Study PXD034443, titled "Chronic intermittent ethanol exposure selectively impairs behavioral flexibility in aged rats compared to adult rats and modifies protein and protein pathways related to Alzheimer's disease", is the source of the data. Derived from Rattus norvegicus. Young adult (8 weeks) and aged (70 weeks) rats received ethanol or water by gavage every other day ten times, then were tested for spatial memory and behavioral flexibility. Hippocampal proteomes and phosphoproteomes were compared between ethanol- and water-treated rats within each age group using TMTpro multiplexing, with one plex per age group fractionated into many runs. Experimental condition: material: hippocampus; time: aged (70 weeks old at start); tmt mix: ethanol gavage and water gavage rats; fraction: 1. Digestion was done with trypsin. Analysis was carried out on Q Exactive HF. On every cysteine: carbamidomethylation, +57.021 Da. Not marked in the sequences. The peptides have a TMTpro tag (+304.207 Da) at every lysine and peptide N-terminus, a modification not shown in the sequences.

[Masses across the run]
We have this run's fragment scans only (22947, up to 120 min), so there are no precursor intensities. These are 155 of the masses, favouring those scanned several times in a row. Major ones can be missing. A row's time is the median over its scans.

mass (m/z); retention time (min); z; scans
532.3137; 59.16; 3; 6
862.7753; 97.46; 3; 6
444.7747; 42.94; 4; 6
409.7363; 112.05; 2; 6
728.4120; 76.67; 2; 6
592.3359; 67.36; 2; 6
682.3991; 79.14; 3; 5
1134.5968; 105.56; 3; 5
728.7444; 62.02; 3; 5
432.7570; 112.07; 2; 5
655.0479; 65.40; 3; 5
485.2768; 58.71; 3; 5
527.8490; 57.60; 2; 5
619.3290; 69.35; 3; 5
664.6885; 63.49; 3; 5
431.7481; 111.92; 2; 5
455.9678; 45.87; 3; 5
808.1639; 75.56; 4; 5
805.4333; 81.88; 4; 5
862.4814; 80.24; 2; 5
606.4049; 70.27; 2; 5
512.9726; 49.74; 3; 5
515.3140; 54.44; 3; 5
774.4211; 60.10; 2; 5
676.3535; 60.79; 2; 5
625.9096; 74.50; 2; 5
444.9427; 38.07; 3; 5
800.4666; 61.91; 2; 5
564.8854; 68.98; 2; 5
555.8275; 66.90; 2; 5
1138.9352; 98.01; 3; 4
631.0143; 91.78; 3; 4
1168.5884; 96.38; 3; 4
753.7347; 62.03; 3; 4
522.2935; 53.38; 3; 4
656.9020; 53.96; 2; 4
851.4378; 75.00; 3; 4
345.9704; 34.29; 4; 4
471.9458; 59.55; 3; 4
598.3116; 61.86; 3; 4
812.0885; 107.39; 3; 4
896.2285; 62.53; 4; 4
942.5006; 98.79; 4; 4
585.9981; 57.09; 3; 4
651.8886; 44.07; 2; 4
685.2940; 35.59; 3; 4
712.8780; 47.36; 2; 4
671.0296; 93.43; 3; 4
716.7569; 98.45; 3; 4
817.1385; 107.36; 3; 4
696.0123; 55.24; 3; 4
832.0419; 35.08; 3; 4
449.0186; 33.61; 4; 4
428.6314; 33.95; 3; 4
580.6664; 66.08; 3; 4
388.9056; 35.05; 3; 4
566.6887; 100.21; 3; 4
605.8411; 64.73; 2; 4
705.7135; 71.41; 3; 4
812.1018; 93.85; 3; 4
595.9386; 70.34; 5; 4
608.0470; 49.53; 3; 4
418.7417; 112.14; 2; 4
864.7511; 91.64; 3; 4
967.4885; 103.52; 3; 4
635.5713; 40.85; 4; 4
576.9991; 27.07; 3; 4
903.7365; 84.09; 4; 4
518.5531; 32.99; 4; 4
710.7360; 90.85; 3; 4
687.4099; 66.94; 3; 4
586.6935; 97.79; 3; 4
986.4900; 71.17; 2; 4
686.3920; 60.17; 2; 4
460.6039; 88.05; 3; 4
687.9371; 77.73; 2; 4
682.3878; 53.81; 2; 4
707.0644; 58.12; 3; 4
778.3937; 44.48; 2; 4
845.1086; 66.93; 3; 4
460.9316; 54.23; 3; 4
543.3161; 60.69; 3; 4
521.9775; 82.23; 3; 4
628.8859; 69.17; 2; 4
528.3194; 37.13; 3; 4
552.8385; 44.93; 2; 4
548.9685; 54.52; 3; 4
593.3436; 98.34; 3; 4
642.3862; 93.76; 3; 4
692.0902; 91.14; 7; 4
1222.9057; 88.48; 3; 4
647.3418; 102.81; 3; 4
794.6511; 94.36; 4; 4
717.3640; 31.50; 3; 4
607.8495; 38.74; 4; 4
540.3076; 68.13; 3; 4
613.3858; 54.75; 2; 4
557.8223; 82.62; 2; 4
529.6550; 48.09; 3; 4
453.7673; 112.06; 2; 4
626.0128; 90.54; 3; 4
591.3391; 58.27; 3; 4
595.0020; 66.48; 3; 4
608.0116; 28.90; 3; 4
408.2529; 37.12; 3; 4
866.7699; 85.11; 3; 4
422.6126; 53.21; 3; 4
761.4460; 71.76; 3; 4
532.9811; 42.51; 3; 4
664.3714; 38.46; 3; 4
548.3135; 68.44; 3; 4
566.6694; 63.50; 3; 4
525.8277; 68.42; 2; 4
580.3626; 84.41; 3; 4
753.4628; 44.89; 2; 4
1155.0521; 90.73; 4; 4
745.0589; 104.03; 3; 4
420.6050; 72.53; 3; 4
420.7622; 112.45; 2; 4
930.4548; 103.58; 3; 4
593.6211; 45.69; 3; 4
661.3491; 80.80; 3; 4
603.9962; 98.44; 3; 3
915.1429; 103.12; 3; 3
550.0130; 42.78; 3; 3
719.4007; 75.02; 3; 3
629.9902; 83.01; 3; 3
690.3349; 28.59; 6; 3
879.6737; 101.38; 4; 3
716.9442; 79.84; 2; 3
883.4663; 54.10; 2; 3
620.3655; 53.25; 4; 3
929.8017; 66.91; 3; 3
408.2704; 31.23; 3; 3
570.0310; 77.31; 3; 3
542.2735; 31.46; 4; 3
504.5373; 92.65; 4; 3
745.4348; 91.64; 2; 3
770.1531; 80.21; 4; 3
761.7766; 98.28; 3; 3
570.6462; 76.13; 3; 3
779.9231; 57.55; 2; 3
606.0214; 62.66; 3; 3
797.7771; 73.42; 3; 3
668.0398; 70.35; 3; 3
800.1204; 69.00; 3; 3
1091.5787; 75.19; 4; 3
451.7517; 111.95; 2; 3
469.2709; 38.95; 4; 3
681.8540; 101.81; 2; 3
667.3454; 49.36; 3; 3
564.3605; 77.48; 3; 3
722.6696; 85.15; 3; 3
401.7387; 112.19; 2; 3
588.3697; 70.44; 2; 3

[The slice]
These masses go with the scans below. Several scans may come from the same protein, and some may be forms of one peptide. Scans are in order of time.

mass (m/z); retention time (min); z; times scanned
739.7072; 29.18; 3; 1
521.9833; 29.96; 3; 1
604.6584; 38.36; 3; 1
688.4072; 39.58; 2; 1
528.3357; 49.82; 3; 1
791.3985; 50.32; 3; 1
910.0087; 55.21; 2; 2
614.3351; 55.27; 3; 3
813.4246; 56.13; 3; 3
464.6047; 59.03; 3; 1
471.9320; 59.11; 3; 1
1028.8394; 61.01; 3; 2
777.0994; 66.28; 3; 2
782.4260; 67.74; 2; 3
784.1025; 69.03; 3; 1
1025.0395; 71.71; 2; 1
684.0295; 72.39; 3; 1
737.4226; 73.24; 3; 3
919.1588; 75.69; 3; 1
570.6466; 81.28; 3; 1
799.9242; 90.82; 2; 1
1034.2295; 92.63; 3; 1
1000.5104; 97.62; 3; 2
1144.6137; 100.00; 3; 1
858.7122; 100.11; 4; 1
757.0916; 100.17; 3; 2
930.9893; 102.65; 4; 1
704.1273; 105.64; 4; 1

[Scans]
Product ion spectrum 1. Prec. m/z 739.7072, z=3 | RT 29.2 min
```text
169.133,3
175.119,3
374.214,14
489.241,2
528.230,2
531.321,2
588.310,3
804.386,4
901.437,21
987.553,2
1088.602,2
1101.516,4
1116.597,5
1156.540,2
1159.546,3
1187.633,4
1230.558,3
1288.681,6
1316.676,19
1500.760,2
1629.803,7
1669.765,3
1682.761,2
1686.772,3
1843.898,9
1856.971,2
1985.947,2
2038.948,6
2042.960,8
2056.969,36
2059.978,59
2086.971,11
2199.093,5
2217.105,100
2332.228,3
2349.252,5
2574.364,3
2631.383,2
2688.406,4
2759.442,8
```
Labelled peaks: 175.12 is y1; 374.21 is y4; 489.24 is y5; 588.31 is y6; 804.39 is y8; 901.44 is y9; 1101.52 is y11; 1230.56 is y12; 1669.77 is y16; 987.55 is b6; 1116.60 is b7; 1187.63 is b8; 1316.68 is b9; 1500.76 is b11; 1629.80 is b12; 1843.90 is b14; 531.32 is b2-17; 1088.60 is a7; 1288.68 is a9; 2217.11 is p; 528.23 is int. PSEVD
Candidates:
  SRPVNEEAEPSEVDAAGR (confidence 0.99)

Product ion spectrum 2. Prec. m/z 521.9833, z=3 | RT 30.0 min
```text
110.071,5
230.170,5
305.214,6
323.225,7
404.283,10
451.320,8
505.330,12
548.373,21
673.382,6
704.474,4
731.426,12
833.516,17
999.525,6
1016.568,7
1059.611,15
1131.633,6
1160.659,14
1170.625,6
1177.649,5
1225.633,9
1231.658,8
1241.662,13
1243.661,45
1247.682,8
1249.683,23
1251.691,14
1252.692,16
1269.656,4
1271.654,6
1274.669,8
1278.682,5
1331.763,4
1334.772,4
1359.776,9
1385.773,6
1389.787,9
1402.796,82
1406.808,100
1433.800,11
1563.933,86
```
Labelled peaks: 451.32 is y1; 548.37 is y2; 704.47 is y3; 833.52 is y4; 1059.61 is y6; 1160.66 is y7; 404.28 is b1; 505.33 is b2; 731.43 is b4; 1016.57 is b6; 1563.93 is p; 305.21 is cleaved tag
Candidates:
  VTPEERPK (confidence 0.99)

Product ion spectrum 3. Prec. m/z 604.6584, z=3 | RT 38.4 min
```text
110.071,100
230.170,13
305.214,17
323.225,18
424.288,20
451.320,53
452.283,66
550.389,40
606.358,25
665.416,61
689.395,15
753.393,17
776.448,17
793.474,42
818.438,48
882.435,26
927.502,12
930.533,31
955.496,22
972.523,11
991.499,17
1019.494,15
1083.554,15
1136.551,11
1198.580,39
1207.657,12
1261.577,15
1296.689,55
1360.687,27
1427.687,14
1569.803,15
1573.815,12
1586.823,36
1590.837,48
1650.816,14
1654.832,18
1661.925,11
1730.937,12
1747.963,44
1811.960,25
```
Labelled peaks: 451.32 is y1; 550.39 is y2; 665.42 is y3; 793.47 is y4; 930.53 is y5; 1360.69 is y9; 452.28 is b1; 606.36 is b3; 753.39 is b4; 882.44 is b5; 1019.49 is b6; 776.45 is y4-17; 1296.69 is y9-64; 689.40 is b4-64; 818.44 is b5-64; 955.50 is b6-64; 1083.55 is b7-64; 1198.58 is b8-64; 424.29 is a1; 991.50 is a6; 1811.96 is p; 110.07 is immonium H; 305.21 is cleaved tag
Candidates:
  FPGM[+15.9949]EHQDVK (confidence 0.99)

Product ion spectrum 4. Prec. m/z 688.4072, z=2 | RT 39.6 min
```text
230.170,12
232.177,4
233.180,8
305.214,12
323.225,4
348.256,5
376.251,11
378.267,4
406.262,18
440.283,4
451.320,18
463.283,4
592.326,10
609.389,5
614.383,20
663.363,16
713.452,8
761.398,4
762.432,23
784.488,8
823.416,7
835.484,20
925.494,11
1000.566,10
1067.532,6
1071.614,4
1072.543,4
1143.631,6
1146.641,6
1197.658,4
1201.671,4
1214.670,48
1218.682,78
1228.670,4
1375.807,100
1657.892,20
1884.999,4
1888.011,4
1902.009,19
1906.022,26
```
Labelled peaks: 451.32 is y1; 614.38 is y2; 713.45 is y3; 784.49 is y4; 1000.57 is y6; 376.25 is b1; 463.28 is b2; 592.33 is b3; 663.36 is b4; 762.43 is b5; 925.49 is b6; 348.26 is a1; 1375.81 is p; 305.21 is cleaved tag
Candidates:
  ASEAVYK (confidence 0.99)

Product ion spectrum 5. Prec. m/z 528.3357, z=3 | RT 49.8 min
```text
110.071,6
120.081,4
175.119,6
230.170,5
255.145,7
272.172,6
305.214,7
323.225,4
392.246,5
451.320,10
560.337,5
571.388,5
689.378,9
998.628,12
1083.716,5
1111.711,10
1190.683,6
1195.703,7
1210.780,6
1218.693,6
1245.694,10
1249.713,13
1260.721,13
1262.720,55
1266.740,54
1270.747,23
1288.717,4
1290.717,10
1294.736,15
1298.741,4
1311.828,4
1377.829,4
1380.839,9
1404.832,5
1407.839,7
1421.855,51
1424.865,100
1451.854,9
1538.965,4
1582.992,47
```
Labelled peaks: 175.12 is y1; 272.17 is y2; 998.63 is b3; 1111.71 is b4; 1210.78 is b5; 1311.83 is b6; 255.15 is y2-17; 1083.72 is a4; 1582.99 is p; 120.08 is immonium F; 305.21 is cleaved tag
Candidates:
  FKNIVTPR (confidence 0.85)

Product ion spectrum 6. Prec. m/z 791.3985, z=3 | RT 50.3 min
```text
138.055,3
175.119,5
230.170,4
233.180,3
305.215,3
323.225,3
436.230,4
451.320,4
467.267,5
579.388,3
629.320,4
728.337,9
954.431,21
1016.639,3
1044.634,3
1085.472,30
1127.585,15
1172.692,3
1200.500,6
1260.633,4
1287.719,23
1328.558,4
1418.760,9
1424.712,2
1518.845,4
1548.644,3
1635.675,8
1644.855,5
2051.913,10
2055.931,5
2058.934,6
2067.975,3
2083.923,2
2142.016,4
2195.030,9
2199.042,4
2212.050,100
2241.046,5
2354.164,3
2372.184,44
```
Labelled peaks: 175.12 is y1; 436.23 is y3; 728.34 is y5; 954.43 is y7; 1085.47 is y8; 1200.50 is y9; 1328.56 is y10; 1548.64 is y12; 1635.68 is y13; 1044.63 is b4; 1172.69 is b5; 1287.72 is b6; 1418.76 is b7; 1644.86 is b9; 1016.64 is a4; 2372.18 is p; 305.22 is cleaved tag
Candidates:
  KSGYQDMPEYENFR (confidence 0.99)

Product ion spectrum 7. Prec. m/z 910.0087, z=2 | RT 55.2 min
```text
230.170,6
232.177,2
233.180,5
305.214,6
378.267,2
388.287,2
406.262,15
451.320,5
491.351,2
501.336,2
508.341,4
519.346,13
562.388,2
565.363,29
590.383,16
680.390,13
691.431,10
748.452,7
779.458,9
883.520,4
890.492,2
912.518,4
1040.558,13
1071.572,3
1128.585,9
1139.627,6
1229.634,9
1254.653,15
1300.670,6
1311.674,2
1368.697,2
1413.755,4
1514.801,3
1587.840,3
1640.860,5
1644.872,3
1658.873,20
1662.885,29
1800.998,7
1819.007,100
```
Labelled peaks: 451.32 is y1; 508.34 is y2; 565.36 is y3; 680.39 is y4; 779.46 is y5; 1071.57 is y7; 1128.59 is y8; 1229.63 is y9; 1300.67 is y10; 1413.76 is y11; 406.26 is b1; 519.35 is b2; 590.38 is b3; 691.43 is b4; 748.45 is b5; 1040.56 is b7; 1139.63 is b8; 1254.65 is b9; 1311.67 is b10; 1368.70 is b11; 890.49 is y6-18; 501.34 is b2-18; 378.27 is a1; 491.35 is a2; 562.39 is a3; 1819.01 is p; 305.21 is cleaved tag
Candidates:
  TLATGYEVDGGK (confidence 0.99)

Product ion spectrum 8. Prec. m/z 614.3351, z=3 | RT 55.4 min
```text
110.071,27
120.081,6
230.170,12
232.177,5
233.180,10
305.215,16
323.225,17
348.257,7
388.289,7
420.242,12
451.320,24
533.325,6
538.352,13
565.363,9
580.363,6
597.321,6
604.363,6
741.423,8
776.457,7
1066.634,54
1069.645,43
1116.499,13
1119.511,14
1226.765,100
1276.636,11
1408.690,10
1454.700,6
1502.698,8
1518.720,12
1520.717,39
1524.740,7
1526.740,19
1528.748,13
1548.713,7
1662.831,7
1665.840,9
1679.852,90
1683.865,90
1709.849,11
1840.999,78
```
Labelled peaks: none
Candidates: none found

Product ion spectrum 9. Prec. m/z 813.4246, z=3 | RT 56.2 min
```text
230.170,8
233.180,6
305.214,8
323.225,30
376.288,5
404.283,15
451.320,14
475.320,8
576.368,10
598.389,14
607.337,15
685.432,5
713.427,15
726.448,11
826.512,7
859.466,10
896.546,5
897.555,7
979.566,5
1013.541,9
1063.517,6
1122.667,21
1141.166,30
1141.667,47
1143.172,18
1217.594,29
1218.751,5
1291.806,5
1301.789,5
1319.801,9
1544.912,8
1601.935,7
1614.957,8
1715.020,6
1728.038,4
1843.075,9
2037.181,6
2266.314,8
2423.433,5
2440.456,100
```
Labelled peaks: 607.34 is b4; 305.21 is cleaved tag
Candidates:
  STGGPPGPGPLPGPQGLSSSSGSR (confidence 0.60)

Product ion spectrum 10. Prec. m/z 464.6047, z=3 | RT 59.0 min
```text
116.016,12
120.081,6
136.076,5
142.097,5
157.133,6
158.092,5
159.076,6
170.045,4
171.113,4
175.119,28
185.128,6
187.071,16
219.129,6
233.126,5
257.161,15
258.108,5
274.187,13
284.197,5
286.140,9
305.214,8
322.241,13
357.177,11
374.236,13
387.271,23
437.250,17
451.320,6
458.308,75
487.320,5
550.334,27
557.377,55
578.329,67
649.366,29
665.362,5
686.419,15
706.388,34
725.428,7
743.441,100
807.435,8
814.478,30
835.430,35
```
Labelled peaks: 175.12 is y1; 274.19 is y2; 387.27 is y3; 458.31 is y4; 557.38 is y5; 686.42 is y6; 743.44 is y7; 814.48 is y8; 578.33 is b2; 649.37 is b3; 706.39 is b4; 835.43 is b5; 158.09 is y1-17; 257.16 is y2-17; 725.43 is y7-18; 437.25 is a1; 550.33 is a2; 807.44 is a5; 157.13 is int. IA-28; 159.08 is int. GE-28; 171.11 is int. VA; 185.13 is int. IA; 187.07 is int. GE; 258.11 is int. AGE; 284.20 is int. VAI; 286.14 is int. GEV; 357.18 is int. AGEV; 305.21 is cleaved tag
Candidates:
  CIAGEVAIVR (confidence 0.99)

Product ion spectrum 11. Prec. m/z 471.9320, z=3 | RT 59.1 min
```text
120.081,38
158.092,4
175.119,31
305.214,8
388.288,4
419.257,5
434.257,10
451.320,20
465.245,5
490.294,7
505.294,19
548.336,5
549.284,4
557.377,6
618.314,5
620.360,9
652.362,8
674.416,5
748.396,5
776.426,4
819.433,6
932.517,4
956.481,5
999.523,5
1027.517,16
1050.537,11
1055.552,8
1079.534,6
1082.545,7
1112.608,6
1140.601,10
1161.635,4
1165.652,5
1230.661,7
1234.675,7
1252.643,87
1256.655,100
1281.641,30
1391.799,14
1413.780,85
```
Labelled peaks: 175.12 is y1; 557.38 is y5; 465.25 is b1; 956.48 is b6; 1027.52 is b7; 1140.60 is b8; 158.09 is y1-17; 748.40 is y7-17; 819.43 is y8-17; 932.52 is y9-17; 999.52 is a7; 1112.61 is a8; 1413.78 is p; 305.21 is cleaved tag
Candidates:
  CIAGEVAIVR plus a sodium ion in place of a proton (+21.982 Da), site not determined (confidence 0.40)

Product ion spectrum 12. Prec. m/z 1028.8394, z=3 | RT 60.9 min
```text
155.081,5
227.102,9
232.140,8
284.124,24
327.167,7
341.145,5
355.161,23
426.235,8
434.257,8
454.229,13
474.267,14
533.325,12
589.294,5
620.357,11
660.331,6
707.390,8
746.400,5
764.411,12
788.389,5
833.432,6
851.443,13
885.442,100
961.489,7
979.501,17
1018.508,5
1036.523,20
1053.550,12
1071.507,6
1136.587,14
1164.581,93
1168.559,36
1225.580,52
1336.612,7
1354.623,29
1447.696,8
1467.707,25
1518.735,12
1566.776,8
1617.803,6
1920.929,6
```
Labelled peaks: 232.14 is y2; 474.27 is y4; 589.29 is y5; 660.33 is y6; 788.39 is y8; 885.44 is y9; 1071.51 is y11; 1168.56 is y12; 1225.58 is y13; 1354.62 is y14; 1467.71 is y15; 1566.78 is y16; 1920.93 is y20; 434.26 is b1; 533.33 is b2; 620.36 is b3; 707.39 is b4; 764.41 is b5; 851.44 is b6; 979.50 is b7; 1036.52 is b8; 1164.58 is b9; 1447.70 is b12; 1518.74 is b13; 1617.80 is b14; 1336.61 is y14-18; 746.40 is b5-18; 833.43 is b6-18; 961.49 is b7-18; 1018.51 is b8-18; 1136.59 is a9; 155.08 is int. GP; 227.10 is int. PE; 284.12 is int. PEG; 341.15 is int. EGPG; 355.16 is int. QPE; 454.23 is int. PEGAV
Candidates:
  EVSSGSQGQPEGAVIEGPGEPGAADLEGR (confidence 0.99)

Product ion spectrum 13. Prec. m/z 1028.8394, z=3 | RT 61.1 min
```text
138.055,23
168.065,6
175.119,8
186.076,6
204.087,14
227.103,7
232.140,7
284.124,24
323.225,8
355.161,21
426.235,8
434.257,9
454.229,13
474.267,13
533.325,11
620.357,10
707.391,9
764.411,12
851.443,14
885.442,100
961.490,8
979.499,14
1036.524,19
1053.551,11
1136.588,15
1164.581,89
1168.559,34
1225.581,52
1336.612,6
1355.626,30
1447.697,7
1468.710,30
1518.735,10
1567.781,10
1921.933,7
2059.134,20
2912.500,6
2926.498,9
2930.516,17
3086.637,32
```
Same precursor as scan 12 and at about the same time. The peaks in common include that scan's b9, b12, b13, y2, y4, y9, y12 and y13.
Labelled peaks: 175.12 is y1; 232.14 is y2; 474.27 is y4; 885.44 is y9; 1168.56 is y12; 1225.58 is y13; 434.26 is b1; 533.33 is b2; 620.36 is b3; 707.39 is b4; 764.41 is b5; 851.44 is b6; 979.50 is b7; 1036.52 is b8; 1164.58 is b9; 1447.70 is b12; 1518.74 is b13; 1336.61 is y14-18; 961.49 is b7-18; 1136.59 is a9; 227.10 is int. PE; 284.12 is int. PEG; 355.16 is int. QPE; 454.23 is int. PEGAV
Candidates:
  EVSSGSQGQPEGAVIEGPGEPGAADLEGR (confidence 0.99)

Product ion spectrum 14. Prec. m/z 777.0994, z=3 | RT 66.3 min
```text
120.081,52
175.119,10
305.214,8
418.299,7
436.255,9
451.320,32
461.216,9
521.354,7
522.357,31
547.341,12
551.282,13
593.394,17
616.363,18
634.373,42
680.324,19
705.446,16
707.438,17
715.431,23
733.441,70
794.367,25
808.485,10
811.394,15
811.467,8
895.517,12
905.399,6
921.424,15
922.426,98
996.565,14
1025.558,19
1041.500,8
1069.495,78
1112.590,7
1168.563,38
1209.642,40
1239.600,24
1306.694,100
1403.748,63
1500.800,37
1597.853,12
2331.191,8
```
Labelled peaks: 175.12 is y1; 418.30 is b1; 547.34 is b2; 634.37 is b3; 733.44 is b4; 616.36 is b3-18; 715.43 is b4-18; 705.45 is a4; 305.21 is cleaved tag
Candidates:
  LESVPPPPPSPSAAAVGAPGAR (confidence 0.60)

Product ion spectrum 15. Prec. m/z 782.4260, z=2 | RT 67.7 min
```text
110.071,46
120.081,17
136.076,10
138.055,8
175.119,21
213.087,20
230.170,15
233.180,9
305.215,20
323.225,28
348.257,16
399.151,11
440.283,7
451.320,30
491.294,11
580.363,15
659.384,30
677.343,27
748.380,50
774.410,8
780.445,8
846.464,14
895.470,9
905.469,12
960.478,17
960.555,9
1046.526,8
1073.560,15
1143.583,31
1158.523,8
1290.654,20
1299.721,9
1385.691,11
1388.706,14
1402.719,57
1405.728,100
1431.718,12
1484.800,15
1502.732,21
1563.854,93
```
Labelled peaks: 175.12 is y1; 659.38 is y6; 774.41 is y7; 960.48 is y9; 1073.56 is y10; 491.29 is b1; 905.47 is b5; 1563.85 is p; 305.22 is cleaved tag
Candidates:
  WIGEDVSGLQR (confidence 0.90)

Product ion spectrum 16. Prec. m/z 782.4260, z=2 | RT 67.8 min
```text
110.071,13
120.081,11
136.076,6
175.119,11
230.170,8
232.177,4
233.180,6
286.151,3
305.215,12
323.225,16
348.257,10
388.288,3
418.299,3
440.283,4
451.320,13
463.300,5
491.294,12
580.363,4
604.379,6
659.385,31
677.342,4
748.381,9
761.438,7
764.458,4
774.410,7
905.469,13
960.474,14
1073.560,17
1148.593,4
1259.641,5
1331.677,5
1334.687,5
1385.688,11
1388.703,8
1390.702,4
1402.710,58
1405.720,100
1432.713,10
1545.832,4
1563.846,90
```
The same precursor as scan 15 and at about the same time. Recurring here: scan 15's b1, b5, y1, y6, y7, y9 and y10.
Labelled peaks: 175.12 is y1; 659.39 is y6; 774.41 is y7; 960.47 is y9; 1073.56 is y10; 491.29 is b1; 604.38 is b2; 905.47 is b5; 1148.59 is b8; 286.15 is y2-17; 463.30 is a1; 1563.85 is p; 305.22 is cleaved tag
Candidates:
  WIGEDVSGLQR (confidence 0.99)

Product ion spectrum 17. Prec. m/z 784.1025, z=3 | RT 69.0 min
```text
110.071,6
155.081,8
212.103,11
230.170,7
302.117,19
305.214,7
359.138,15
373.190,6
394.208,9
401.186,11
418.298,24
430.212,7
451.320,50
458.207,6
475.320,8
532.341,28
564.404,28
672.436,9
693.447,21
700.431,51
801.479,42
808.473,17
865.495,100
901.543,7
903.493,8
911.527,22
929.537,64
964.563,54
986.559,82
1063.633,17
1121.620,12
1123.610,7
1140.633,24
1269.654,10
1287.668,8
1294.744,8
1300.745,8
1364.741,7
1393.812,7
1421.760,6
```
Labelled peaks: 451.32 is y1; 564.40 is y2; 693.45 is y3; 808.47 is y4; 865.50 is y5; 964.56 is y6; 1063.63 is y7; 1364.74 is y10; 1421.76 is y11; 418.30 is b1; 475.32 is b2; 532.34 is b3; 700.43 is b5; 801.48 is b6; 929.54 is b7; 986.56 is b8; 1140.63 is b10; 1287.67 is b11; 1300.75 is y10-64; 911.53 is b7-18; 1123.61 is b10-17; 1269.65 is b11-18; 672.44 is a5; 901.54 is a7; 155.08 is int. GP; 212.10 is int. GGP; 302.12 is int. PGM[+15.9949]; 359.14 is int. GPGM[+15.9949]; 401.19 is int. PGM[+15.9949]V; 305.21 is cleaved tag
Candidates:
  IGGPATQGPGM[+15.9949]VVGDELK (confidence 0.90)
  IGGPATQGP[+15.9949]GMVVGDELK (confidence 0.05)
The fragments leave the site open.

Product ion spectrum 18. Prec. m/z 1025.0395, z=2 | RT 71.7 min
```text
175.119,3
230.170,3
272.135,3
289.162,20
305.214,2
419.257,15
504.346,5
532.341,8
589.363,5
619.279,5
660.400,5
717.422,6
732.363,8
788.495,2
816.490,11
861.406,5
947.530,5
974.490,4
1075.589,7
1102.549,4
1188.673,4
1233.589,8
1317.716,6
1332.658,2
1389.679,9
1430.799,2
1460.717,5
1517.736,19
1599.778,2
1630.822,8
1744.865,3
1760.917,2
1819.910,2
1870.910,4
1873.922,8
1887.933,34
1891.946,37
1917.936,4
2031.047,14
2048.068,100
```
Labelled peaks: 175.12 is y1; 289.16 is y2; 619.28 is y5; 732.36 is y6; 861.41 is y7; 974.49 is y8; 1102.55 is y9; 1233.59 is y10; 1332.66 is y11; 1389.68 is y12; 1460.72 is y13; 1517.74 is y14; 1630.82 is y15; 419.26 is b1; 532.34 is b2; 589.36 is b3; 660.40 is b4; 717.42 is b5; 816.49 is b6; 947.53 is b7; 1075.59 is b8; 1188.67 is b9; 1317.72 is b10; 1430.80 is b11; 1760.92 is b14; 272.14 is y2-17; 504.35 is a2; 788.50 is a6; 305.21 is cleaved tag
Candidates:
  NIGAGVMQIEISQDNR (confidence 0.99)

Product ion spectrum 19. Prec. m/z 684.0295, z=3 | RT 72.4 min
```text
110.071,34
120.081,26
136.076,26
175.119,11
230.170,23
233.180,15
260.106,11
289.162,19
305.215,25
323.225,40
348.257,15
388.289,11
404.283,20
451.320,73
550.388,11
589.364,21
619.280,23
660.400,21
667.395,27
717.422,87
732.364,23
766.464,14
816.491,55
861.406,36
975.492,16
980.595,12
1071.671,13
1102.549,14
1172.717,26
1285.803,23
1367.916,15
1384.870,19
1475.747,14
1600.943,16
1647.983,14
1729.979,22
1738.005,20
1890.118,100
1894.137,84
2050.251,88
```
Labelled peaks: 175.12 is y1; 289.16 is y2; 619.28 is y5; 732.36 is y6; 861.41 is y7; 1102.55 is y9; 589.36 is b3; 660.40 is b4; 717.42 is b5; 816.49 is b6; 305.22 is cleaved tag
Candidates:
  NIGAGVMQIEISQDNR via the M+1 peak (confidence 0.99)

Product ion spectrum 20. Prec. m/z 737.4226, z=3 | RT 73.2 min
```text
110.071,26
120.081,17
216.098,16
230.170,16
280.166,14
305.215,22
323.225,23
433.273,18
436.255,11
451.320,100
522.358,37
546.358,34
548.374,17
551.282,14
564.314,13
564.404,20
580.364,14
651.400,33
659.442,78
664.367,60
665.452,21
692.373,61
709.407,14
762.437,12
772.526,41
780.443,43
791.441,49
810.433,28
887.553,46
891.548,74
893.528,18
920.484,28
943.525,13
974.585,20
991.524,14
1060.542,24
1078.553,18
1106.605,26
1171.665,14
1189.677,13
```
Labelled peaks: 451.32 is y1; 522.36 is y2; 651.40 is y3; 780.44 is y4; 893.53 is y5; 433.27 is b1; 546.36 is b2; 659.44 is b3; 772.53 is b4; 887.55 is b5; 974.59 is b6; 1189.68 is b8; 762.44 is y4-18; 1171.67 is b8-18; 216.10 is int. SQ; 305.22 is cleaved tag
Candidates:
  QLLLDSQSQLEEAK (confidence 0.99)

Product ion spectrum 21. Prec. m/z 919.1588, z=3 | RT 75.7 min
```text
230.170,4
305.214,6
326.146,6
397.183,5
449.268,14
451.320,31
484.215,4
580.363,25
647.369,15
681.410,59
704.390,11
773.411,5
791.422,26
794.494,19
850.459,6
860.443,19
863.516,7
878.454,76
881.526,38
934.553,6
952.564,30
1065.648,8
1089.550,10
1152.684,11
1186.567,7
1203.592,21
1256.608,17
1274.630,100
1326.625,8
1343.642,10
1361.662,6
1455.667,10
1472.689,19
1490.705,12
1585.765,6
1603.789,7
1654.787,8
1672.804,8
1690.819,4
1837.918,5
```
Labelled peaks: 451.32 is y1; 580.36 is y2; 681.41 is y3; 794.49 is y4; 881.53 is y5; 952.56 is y6; 1065.65 is y7; 1152.68 is y8; 449.27 is b2; 647.37 is b4; 704.39 is b5; 791.42 is b6; 878.45 is b7; 1089.55 is b9; 1203.59 is b10; 1274.63 is b11; 1361.66 is b12; 1490.71 is b13; 1603.79 is b14; 1690.82 is b15; 863.52 is y5-18; 934.55 is y6-18; 773.41 is b6-18; 860.44 is b7-18; 1186.57 is b10-17; 1256.61 is b11-18; 1343.64 is b12-18; 1472.69 is b13-18; 1585.77 is b14-18; 1672.80 is b15-18; 850.46 is a7; 326.15 is int. PNN; 397.18 is int. PNNA; 484.22 is int. PNNAS; 305.21 is cleaved tag
Candidates:
  GSPTGSSPNNASELSLASLTEK (confidence 0.99)

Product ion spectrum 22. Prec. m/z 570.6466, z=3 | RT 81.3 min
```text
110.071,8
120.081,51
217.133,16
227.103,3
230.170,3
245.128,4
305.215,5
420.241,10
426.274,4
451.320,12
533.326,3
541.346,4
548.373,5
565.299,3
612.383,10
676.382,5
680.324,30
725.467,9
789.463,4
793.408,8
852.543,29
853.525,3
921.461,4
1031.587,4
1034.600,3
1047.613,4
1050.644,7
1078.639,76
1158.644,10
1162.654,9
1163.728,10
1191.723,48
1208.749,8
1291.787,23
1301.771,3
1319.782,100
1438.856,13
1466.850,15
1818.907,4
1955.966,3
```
Labelled peaks: 676.38 is y6; 789.46 is y7; 565.30 is b2; 680.32 is b3; 793.41 is b4; 921.46 is b5; 541.35 is y5-64; 612.38 is y6-64; 725.47 is y7-64; 853.53 is y8-64; 305.22 is cleaved tag
Candidates:
  MEDIQLAM[+15.9949]VIAR (confidence 0.90)

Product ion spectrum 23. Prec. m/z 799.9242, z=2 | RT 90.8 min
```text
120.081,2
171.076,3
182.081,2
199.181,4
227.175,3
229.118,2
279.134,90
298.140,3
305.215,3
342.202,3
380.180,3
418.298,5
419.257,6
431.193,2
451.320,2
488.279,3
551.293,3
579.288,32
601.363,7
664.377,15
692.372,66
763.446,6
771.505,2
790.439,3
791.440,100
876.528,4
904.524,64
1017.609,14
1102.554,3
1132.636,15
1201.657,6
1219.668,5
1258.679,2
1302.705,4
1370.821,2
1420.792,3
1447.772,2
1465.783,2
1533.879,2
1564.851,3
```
Labelled peaks: 182.08 is y1; 279.13 is y2; 380.18 is y3; 419.26 is b1; 579.29 is b2; 692.37 is b3; 791.44 is b4; 904.52 is b5; 1017.61 is b6; 1132.64 is b7; 1219.67 is b8; 1201.66 is b8-18; 1302.71 is b9-18; 551.29 is a2; 664.38 is a3; 763.45 is a4; 876.53 is a5; 199.18 is int. LI-28; 227.18 is int. LI; 229.12 is int. ID; 342.20 is int. LID; 305.22 is cleaved tag
Candidates:
  NCIVLIDSTPY (confidence 0.99)

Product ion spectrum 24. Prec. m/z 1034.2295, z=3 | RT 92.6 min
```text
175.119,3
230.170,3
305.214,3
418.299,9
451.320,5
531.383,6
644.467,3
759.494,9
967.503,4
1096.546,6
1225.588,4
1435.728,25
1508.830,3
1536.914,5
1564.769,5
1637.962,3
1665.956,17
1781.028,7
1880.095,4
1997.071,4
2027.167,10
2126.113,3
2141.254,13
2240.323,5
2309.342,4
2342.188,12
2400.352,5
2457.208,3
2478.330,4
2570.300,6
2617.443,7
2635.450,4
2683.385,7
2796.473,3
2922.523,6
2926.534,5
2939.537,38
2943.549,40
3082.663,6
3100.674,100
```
Labelled peaks: 175.12 is y1; 967.50 is y8; 1096.55 is y9; 1225.59 is y10; 1435.73 is y12; 1564.77 is y13; 1997.07 is y14; 2126.11 is y15; 2342.19 is y17; 2457.21 is y18; 2570.30 is y19; 2683.39 is y20; 418.30 is b1; 531.38 is b2; 644.47 is b3; 759.49 is b4; 1536.91 is b8; 1665.96 is b9; 2478.33 is b16; 1637.96 is a9; 3100.67 is p; 305.21 is cleaved tag
Candidates:
  LILDSEEKEPLEECLAYLTAR (confidence 0.99)

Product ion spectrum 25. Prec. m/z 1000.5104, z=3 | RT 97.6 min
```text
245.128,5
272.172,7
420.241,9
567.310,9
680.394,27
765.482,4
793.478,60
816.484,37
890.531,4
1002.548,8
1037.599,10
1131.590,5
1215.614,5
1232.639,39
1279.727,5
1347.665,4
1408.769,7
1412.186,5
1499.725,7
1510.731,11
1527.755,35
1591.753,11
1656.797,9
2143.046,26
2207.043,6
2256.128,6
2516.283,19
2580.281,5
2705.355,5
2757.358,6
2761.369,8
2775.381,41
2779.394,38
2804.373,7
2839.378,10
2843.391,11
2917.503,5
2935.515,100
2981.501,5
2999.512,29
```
Labelled peaks: 272.17 is y2; 816.48 is y6; 1002.55 is y8; 1131.59 is y9; 1232.64 is y10; 1347.67 is y11; 1591.75 is y13; 2207.04 is y18; 2580.28 is y21; 420.24 is b1; 567.31 is b2; 680.39 is b3; 793.48 is b4; 890.53 is b5; 1037.60 is b6; 1279.73 is b8; 1408.77 is b9; 1215.61 is y10-17; 1527.76 is y13-64; 1656.80 is y14-64; 2143.05 is y18-64; 2256.13 is y19-64; 2516.28 is y21-64; 765.48 is a4; 2999.51 is p
Candidates:
  DFLLPFLEEPM[+15.9949]DTEADLQFRPR (confidence 0.99)

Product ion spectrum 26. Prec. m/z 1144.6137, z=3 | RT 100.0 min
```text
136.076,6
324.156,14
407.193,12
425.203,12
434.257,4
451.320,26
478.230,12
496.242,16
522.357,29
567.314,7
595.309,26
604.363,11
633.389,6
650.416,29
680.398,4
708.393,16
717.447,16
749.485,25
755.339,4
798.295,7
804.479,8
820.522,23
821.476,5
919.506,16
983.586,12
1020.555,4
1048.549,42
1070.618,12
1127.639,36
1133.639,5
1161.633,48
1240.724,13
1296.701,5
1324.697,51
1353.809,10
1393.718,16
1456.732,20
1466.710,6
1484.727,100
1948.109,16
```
Labelled peaks: 451.32 is y1; 522.36 is y2; 650.42 is y3; 749.49 is y4; 820.52 is y5; 983.59 is y6; 1070.62 is y7; 1127.64 is y8; 1240.72 is y9; 1353.81 is y10; 1948.11 is y16; 434.26 is b1; 604.36 is b3; 717.45 is b4; 804.48 is b5; 919.51 is b6; 1048.55 is b7; 1161.63 is b8; 1324.70 is b9; 1484.73 is b10; 633.39 is y3-17; 1466.71 is b10-18; 1020.56 is a7; 1133.64 is a8; 1296.70 is a9; 1456.73 is a10; 324.16 is int. PPE; 425.20 is int. PPET; 496.24 is int. PPETA; 595.31 is int. PPETAV; 136.08 is immonium Y
Candidates:
  EGILSDEIYCPPETAVLLGSYAVQAK (confidence 0.99)

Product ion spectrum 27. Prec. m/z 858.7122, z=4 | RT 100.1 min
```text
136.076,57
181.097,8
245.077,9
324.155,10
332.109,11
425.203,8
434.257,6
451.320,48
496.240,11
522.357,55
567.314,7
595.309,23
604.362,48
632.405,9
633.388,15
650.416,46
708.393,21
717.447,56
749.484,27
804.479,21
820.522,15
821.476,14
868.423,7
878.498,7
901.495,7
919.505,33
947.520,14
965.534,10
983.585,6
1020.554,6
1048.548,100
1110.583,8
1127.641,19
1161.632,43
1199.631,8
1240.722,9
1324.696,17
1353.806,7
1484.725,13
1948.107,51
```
The same neutral mass as scan 26, at another charge and at about the same time. The peaks in common include that scan's y3, y4, y5, y6, y8, y9, y10 and y16.
Labelled peaks: 451.32 is y1; 522.36 is y2; 650.42 is y3; 749.48 is y4; 820.52 is y5; 983.59 is y6; 1127.64 is y8; 1240.72 is y9; 1353.81 is y10; 1948.11 is y16; 434.26 is b1; 604.36 is b3; 717.45 is b4; 804.48 is b5; 919.51 is b6; 1048.55 is b7; 1161.63 is b8; 1324.70 is b9; 1484.73 is b10; 632.41 is y3-18; 633.39 is y3-17; 901.50 is b6-18; 1020.55 is a7; 245.08 is int. DE; 324.16 is int. PPE; 332.11 is int. SDE; 425.20 is int. PPET; 496.24 is int. PPETA; 595.31 is int. PPETAV; 136.08 is immonium Y
Candidates:
  EGILSDEIYCPPETAVLLGSYAVQAK (confidence 0.99)

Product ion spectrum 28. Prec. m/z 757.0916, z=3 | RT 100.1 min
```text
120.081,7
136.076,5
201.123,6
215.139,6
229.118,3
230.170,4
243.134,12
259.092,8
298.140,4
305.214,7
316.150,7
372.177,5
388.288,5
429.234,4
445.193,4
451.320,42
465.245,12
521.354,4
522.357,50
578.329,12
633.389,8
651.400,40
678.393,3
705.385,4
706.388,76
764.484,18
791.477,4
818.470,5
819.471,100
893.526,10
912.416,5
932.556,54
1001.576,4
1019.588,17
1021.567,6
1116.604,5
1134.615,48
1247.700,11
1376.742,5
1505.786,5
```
Labelled peaks: 451.32 is y1; 522.36 is y2; 651.40 is y3; 764.48 is y4; 893.53 is y5; 465.25 is b1; 578.33 is b2; 706.39 is b3; 819.47 is b4; 932.56 is b5; 1019.59 is b6; 1134.62 is b7; 1247.70 is b8; 1376.74 is b9; 1505.79 is b10; 633.39 is y3-18; 1001.58 is b6-18; 1116.60 is b7-18; 678.39 is a3; 791.48 is a4; 201.12 is int. LS; 215.14 is int. LE-28; 229.12 is int. DL; 243.13 is int. LE; 259.09 is int. EE; 298.14 is int. LSD-18; 316.15 is int. LSD; 372.18 is int. LEE; 429.23 is int. LLSD; 445.19 is int. SDLE; 305.21 is cleaved tag
Candidates:
  CLQLLSDLEELEAK (confidence 0.99)

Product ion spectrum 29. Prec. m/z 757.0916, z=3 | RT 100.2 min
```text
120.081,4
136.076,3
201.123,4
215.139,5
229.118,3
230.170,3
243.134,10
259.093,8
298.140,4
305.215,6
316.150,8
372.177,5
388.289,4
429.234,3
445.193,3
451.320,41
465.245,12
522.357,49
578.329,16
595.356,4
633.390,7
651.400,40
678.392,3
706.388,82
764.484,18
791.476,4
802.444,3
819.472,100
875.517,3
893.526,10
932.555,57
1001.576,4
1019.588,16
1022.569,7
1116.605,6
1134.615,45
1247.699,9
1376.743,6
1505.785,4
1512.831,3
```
The same precursor as scan 28 and at about the same time. The peaks in common include scan 28's b8, b9, b10, y1, y2, y3, y4 and y5.
Labelled peaks: 451.32 is y1; 522.36 is y2; 651.40 is y3; 764.48 is y4; 893.53 is y5; 1022.57 is y6; 465.25 is b1; 578.33 is b2; 706.39 is b3; 819.47 is b4; 932.56 is b5; 1019.59 is b6; 1134.62 is b7; 1247.70 is b8; 1376.74 is b9; 1505.79 is b10; 633.39 is y3-18; 875.52 is y5-18; 802.44 is b4-17; 1001.58 is b6-18; 1116.61 is b7-18; 678.39 is a3; 791.48 is a4; 201.12 is int. LS; 215.14 is int. LE-28; 229.12 is int. DL; 243.13 is int. LE; 259.09 is int. EE; 298.14 is int. LSD-18; 316.15 is int. LSD; 372.18 is int. LEE; 429.23 is int. LLSD; 445.19 is int. SDLE; 305.22 is cleaved tag
Candidates:
  CLQLLSDLEELEAK (confidence 0.99)

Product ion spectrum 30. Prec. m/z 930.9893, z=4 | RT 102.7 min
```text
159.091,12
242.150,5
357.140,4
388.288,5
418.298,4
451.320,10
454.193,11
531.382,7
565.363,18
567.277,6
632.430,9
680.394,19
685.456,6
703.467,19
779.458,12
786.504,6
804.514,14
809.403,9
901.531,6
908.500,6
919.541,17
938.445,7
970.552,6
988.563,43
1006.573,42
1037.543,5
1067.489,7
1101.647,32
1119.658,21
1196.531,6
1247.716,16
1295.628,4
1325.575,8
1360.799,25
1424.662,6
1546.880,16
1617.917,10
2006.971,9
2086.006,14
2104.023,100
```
Labelled peaks: 451.32 is y1; 565.36 is y2; 680.39 is y3; 779.46 is y4; 908.50 is y5; 1037.54 is y6; 1295.63 is y8; 1424.66 is y9; 2006.97 is y15; 2104.02 is y16; 418.30 is b1; 531.38 is b2; 632.43 is b3; 703.47 is b4; 804.51 is b5; 919.54 is b6; 1006.57 is b7; 1119.66 is b8; 1247.72 is b9; 1360.80 is b10; 1546.88 is b11; 1617.92 is b12; 2086.01 is y16-18; 685.46 is b4-18; 786.50 is b5-18; 901.53 is b6-18; 988.56 is b7-18; 1101.65 is b8-18; 242.15 is int. IQ; 357.14 is int. PGSD; 454.19 is int. PPGSD; 567.28 is int. PPGSDI; 159.09 is immonium W
Candidates:
  LLTATDSIQLWAPPGSDILEEEEEVDNK (confidence 0.99)

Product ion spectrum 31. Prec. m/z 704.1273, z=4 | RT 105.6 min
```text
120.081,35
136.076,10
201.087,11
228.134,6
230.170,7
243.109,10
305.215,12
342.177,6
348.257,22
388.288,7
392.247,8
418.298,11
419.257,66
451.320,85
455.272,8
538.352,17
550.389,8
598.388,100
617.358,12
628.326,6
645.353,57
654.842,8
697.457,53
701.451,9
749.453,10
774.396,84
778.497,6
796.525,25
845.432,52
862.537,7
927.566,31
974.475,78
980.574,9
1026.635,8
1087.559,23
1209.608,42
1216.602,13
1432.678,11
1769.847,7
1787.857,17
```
Labelled peaks: 451.32 is y1; 598.39 is y2; 697.46 is y3; 796.53 is y4; 927.57 is y5; 1026.64 is y6; 419.26 is b1; 645.35 is b3; 774.40 is b4; 845.43 is b5; 974.48 is b6; 1087.56 is b7; 1216.60 is b8; 1432.68 is b10; 1787.86 is b13; 628.33 is b3-17; 1769.85 is b13-18; 617.36 is a3; 201.09 is int. EA; 228.13 is int. LN; 243.11 is int. NQ; 342.18 is int. NQV; 120.08 is immonium F; 305.22 is cleaved tag
Candidates:
  NPEEAELEDTLNQVMVVFK (confidence 0.99)

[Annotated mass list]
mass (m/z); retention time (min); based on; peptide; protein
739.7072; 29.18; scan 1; SRPVNEEAEPSEVDAAGR; Specc1
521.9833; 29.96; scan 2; VTPEERPK; G6pdx
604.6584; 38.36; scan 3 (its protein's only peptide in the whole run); FPGM[+15.9949]EHQDVK; Rasal1 (rests on one peptide)
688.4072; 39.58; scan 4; ASEAVYK; FAD synthase (A6J6F7)
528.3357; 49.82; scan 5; FKNIVTPR; Mbp
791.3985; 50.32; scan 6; KSGYQDMPEYENFR; Sec23a
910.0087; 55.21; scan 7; TLATGYEVDGGK; Dmxl2
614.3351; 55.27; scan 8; no label; -
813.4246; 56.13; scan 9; STGGPPGPGPLPGPQGLSSSSGSR (uncertain); Agap2, if the peptide is right
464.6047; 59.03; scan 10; CIAGEVAIVR; Dmxl2
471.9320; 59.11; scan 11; CIAGEVAIVR, carrying a sodium ion in place of a proton (+21.982 Da) at an undetermined site (only a guess); Dmxl2, if the peptide is right
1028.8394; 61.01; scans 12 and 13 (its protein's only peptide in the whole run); EVSSGSQGQPEGAVIEGPGEPGAADLEGR; Clic6 (rests on one peptide)
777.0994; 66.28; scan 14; LESVPPPPPSPSAAAVGAPGAR (uncertain); Agap2, if the peptide is right
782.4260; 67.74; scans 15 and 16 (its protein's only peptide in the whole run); WIGEDVSGLQR; Cotl1 (rests on one peptide)
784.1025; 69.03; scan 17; IGGPATQGPGM[+15.9949]VVGDELK (site uncertain); Sec23a
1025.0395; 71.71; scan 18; NIGAGVMQIEISQDNR; Dmxl2
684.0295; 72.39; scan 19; NIGAGVMQIEISQDNR via the M+1 peak; Dmxl2
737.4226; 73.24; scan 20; QLLLDSQSQLEEAK; Rrbp1
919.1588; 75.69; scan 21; GSPTGSSPNNASELSLASLTEK; Specc1
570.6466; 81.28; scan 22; MEDIQLAM[+15.9949]VIAR; Dmxl2
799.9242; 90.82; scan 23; NCIVLIDSTPY; Rps8
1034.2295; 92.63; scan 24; LILDSEEKEPLEECLAYLTAR; FAD synthase (A6J6F7)
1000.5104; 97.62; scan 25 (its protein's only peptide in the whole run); DFLLPFLEEPM[+15.9949]DTEADLQFRPR; Psmd3 (rests on one peptide)
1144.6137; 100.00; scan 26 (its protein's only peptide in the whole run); EGILSDEIYCPPETAVLLGSYAVQAK; Ezr (rests on one peptide)
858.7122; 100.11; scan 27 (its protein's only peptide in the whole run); EGILSDEIYCPPETAVLLGSYAVQAK; Ezr (rests on one peptide)
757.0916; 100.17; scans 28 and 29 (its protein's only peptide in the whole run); CLQLLSDLEELEAK; Ccdc115 (rests on one peptide)
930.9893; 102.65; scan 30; LLTATDSIQLWAPPGSDILEEEEEVDNK; Dmxl2
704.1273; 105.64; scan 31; NPEEAELEDTLNQVMVVFK; Cul1

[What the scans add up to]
- Scans 1 and 21: 2 peptides of Sperm antigen with calponin homology and coiled-coil domains 1 (Specc1, A0A0G2K5D7). These scans cover residues 354-375 and 774-791 of its 1058 residues.
- Scans 4 and 24: 2 peptides of FAD synthase (rCG_62600, A6J6F7). These scans cover residues 228-248 and 265-271 of its 552 residues.
- Scans 6 and 17: 2 peptides of Protein transport protein SEC23 (Sec23a, F7F6X6). These scans cover residues 290-307 and 669-682 of its 765 residues.
- Scans 7, 10, 18, 19, 22 and 30: 5 peptides of Dmx-like 2 (Dmxl2, F1M3W5). These scans cover residues 125-152, 1375-1384, 1746-1757, 2054-2065 and 3012-3027 of its 3056 residues. Scan 11 may belong here too.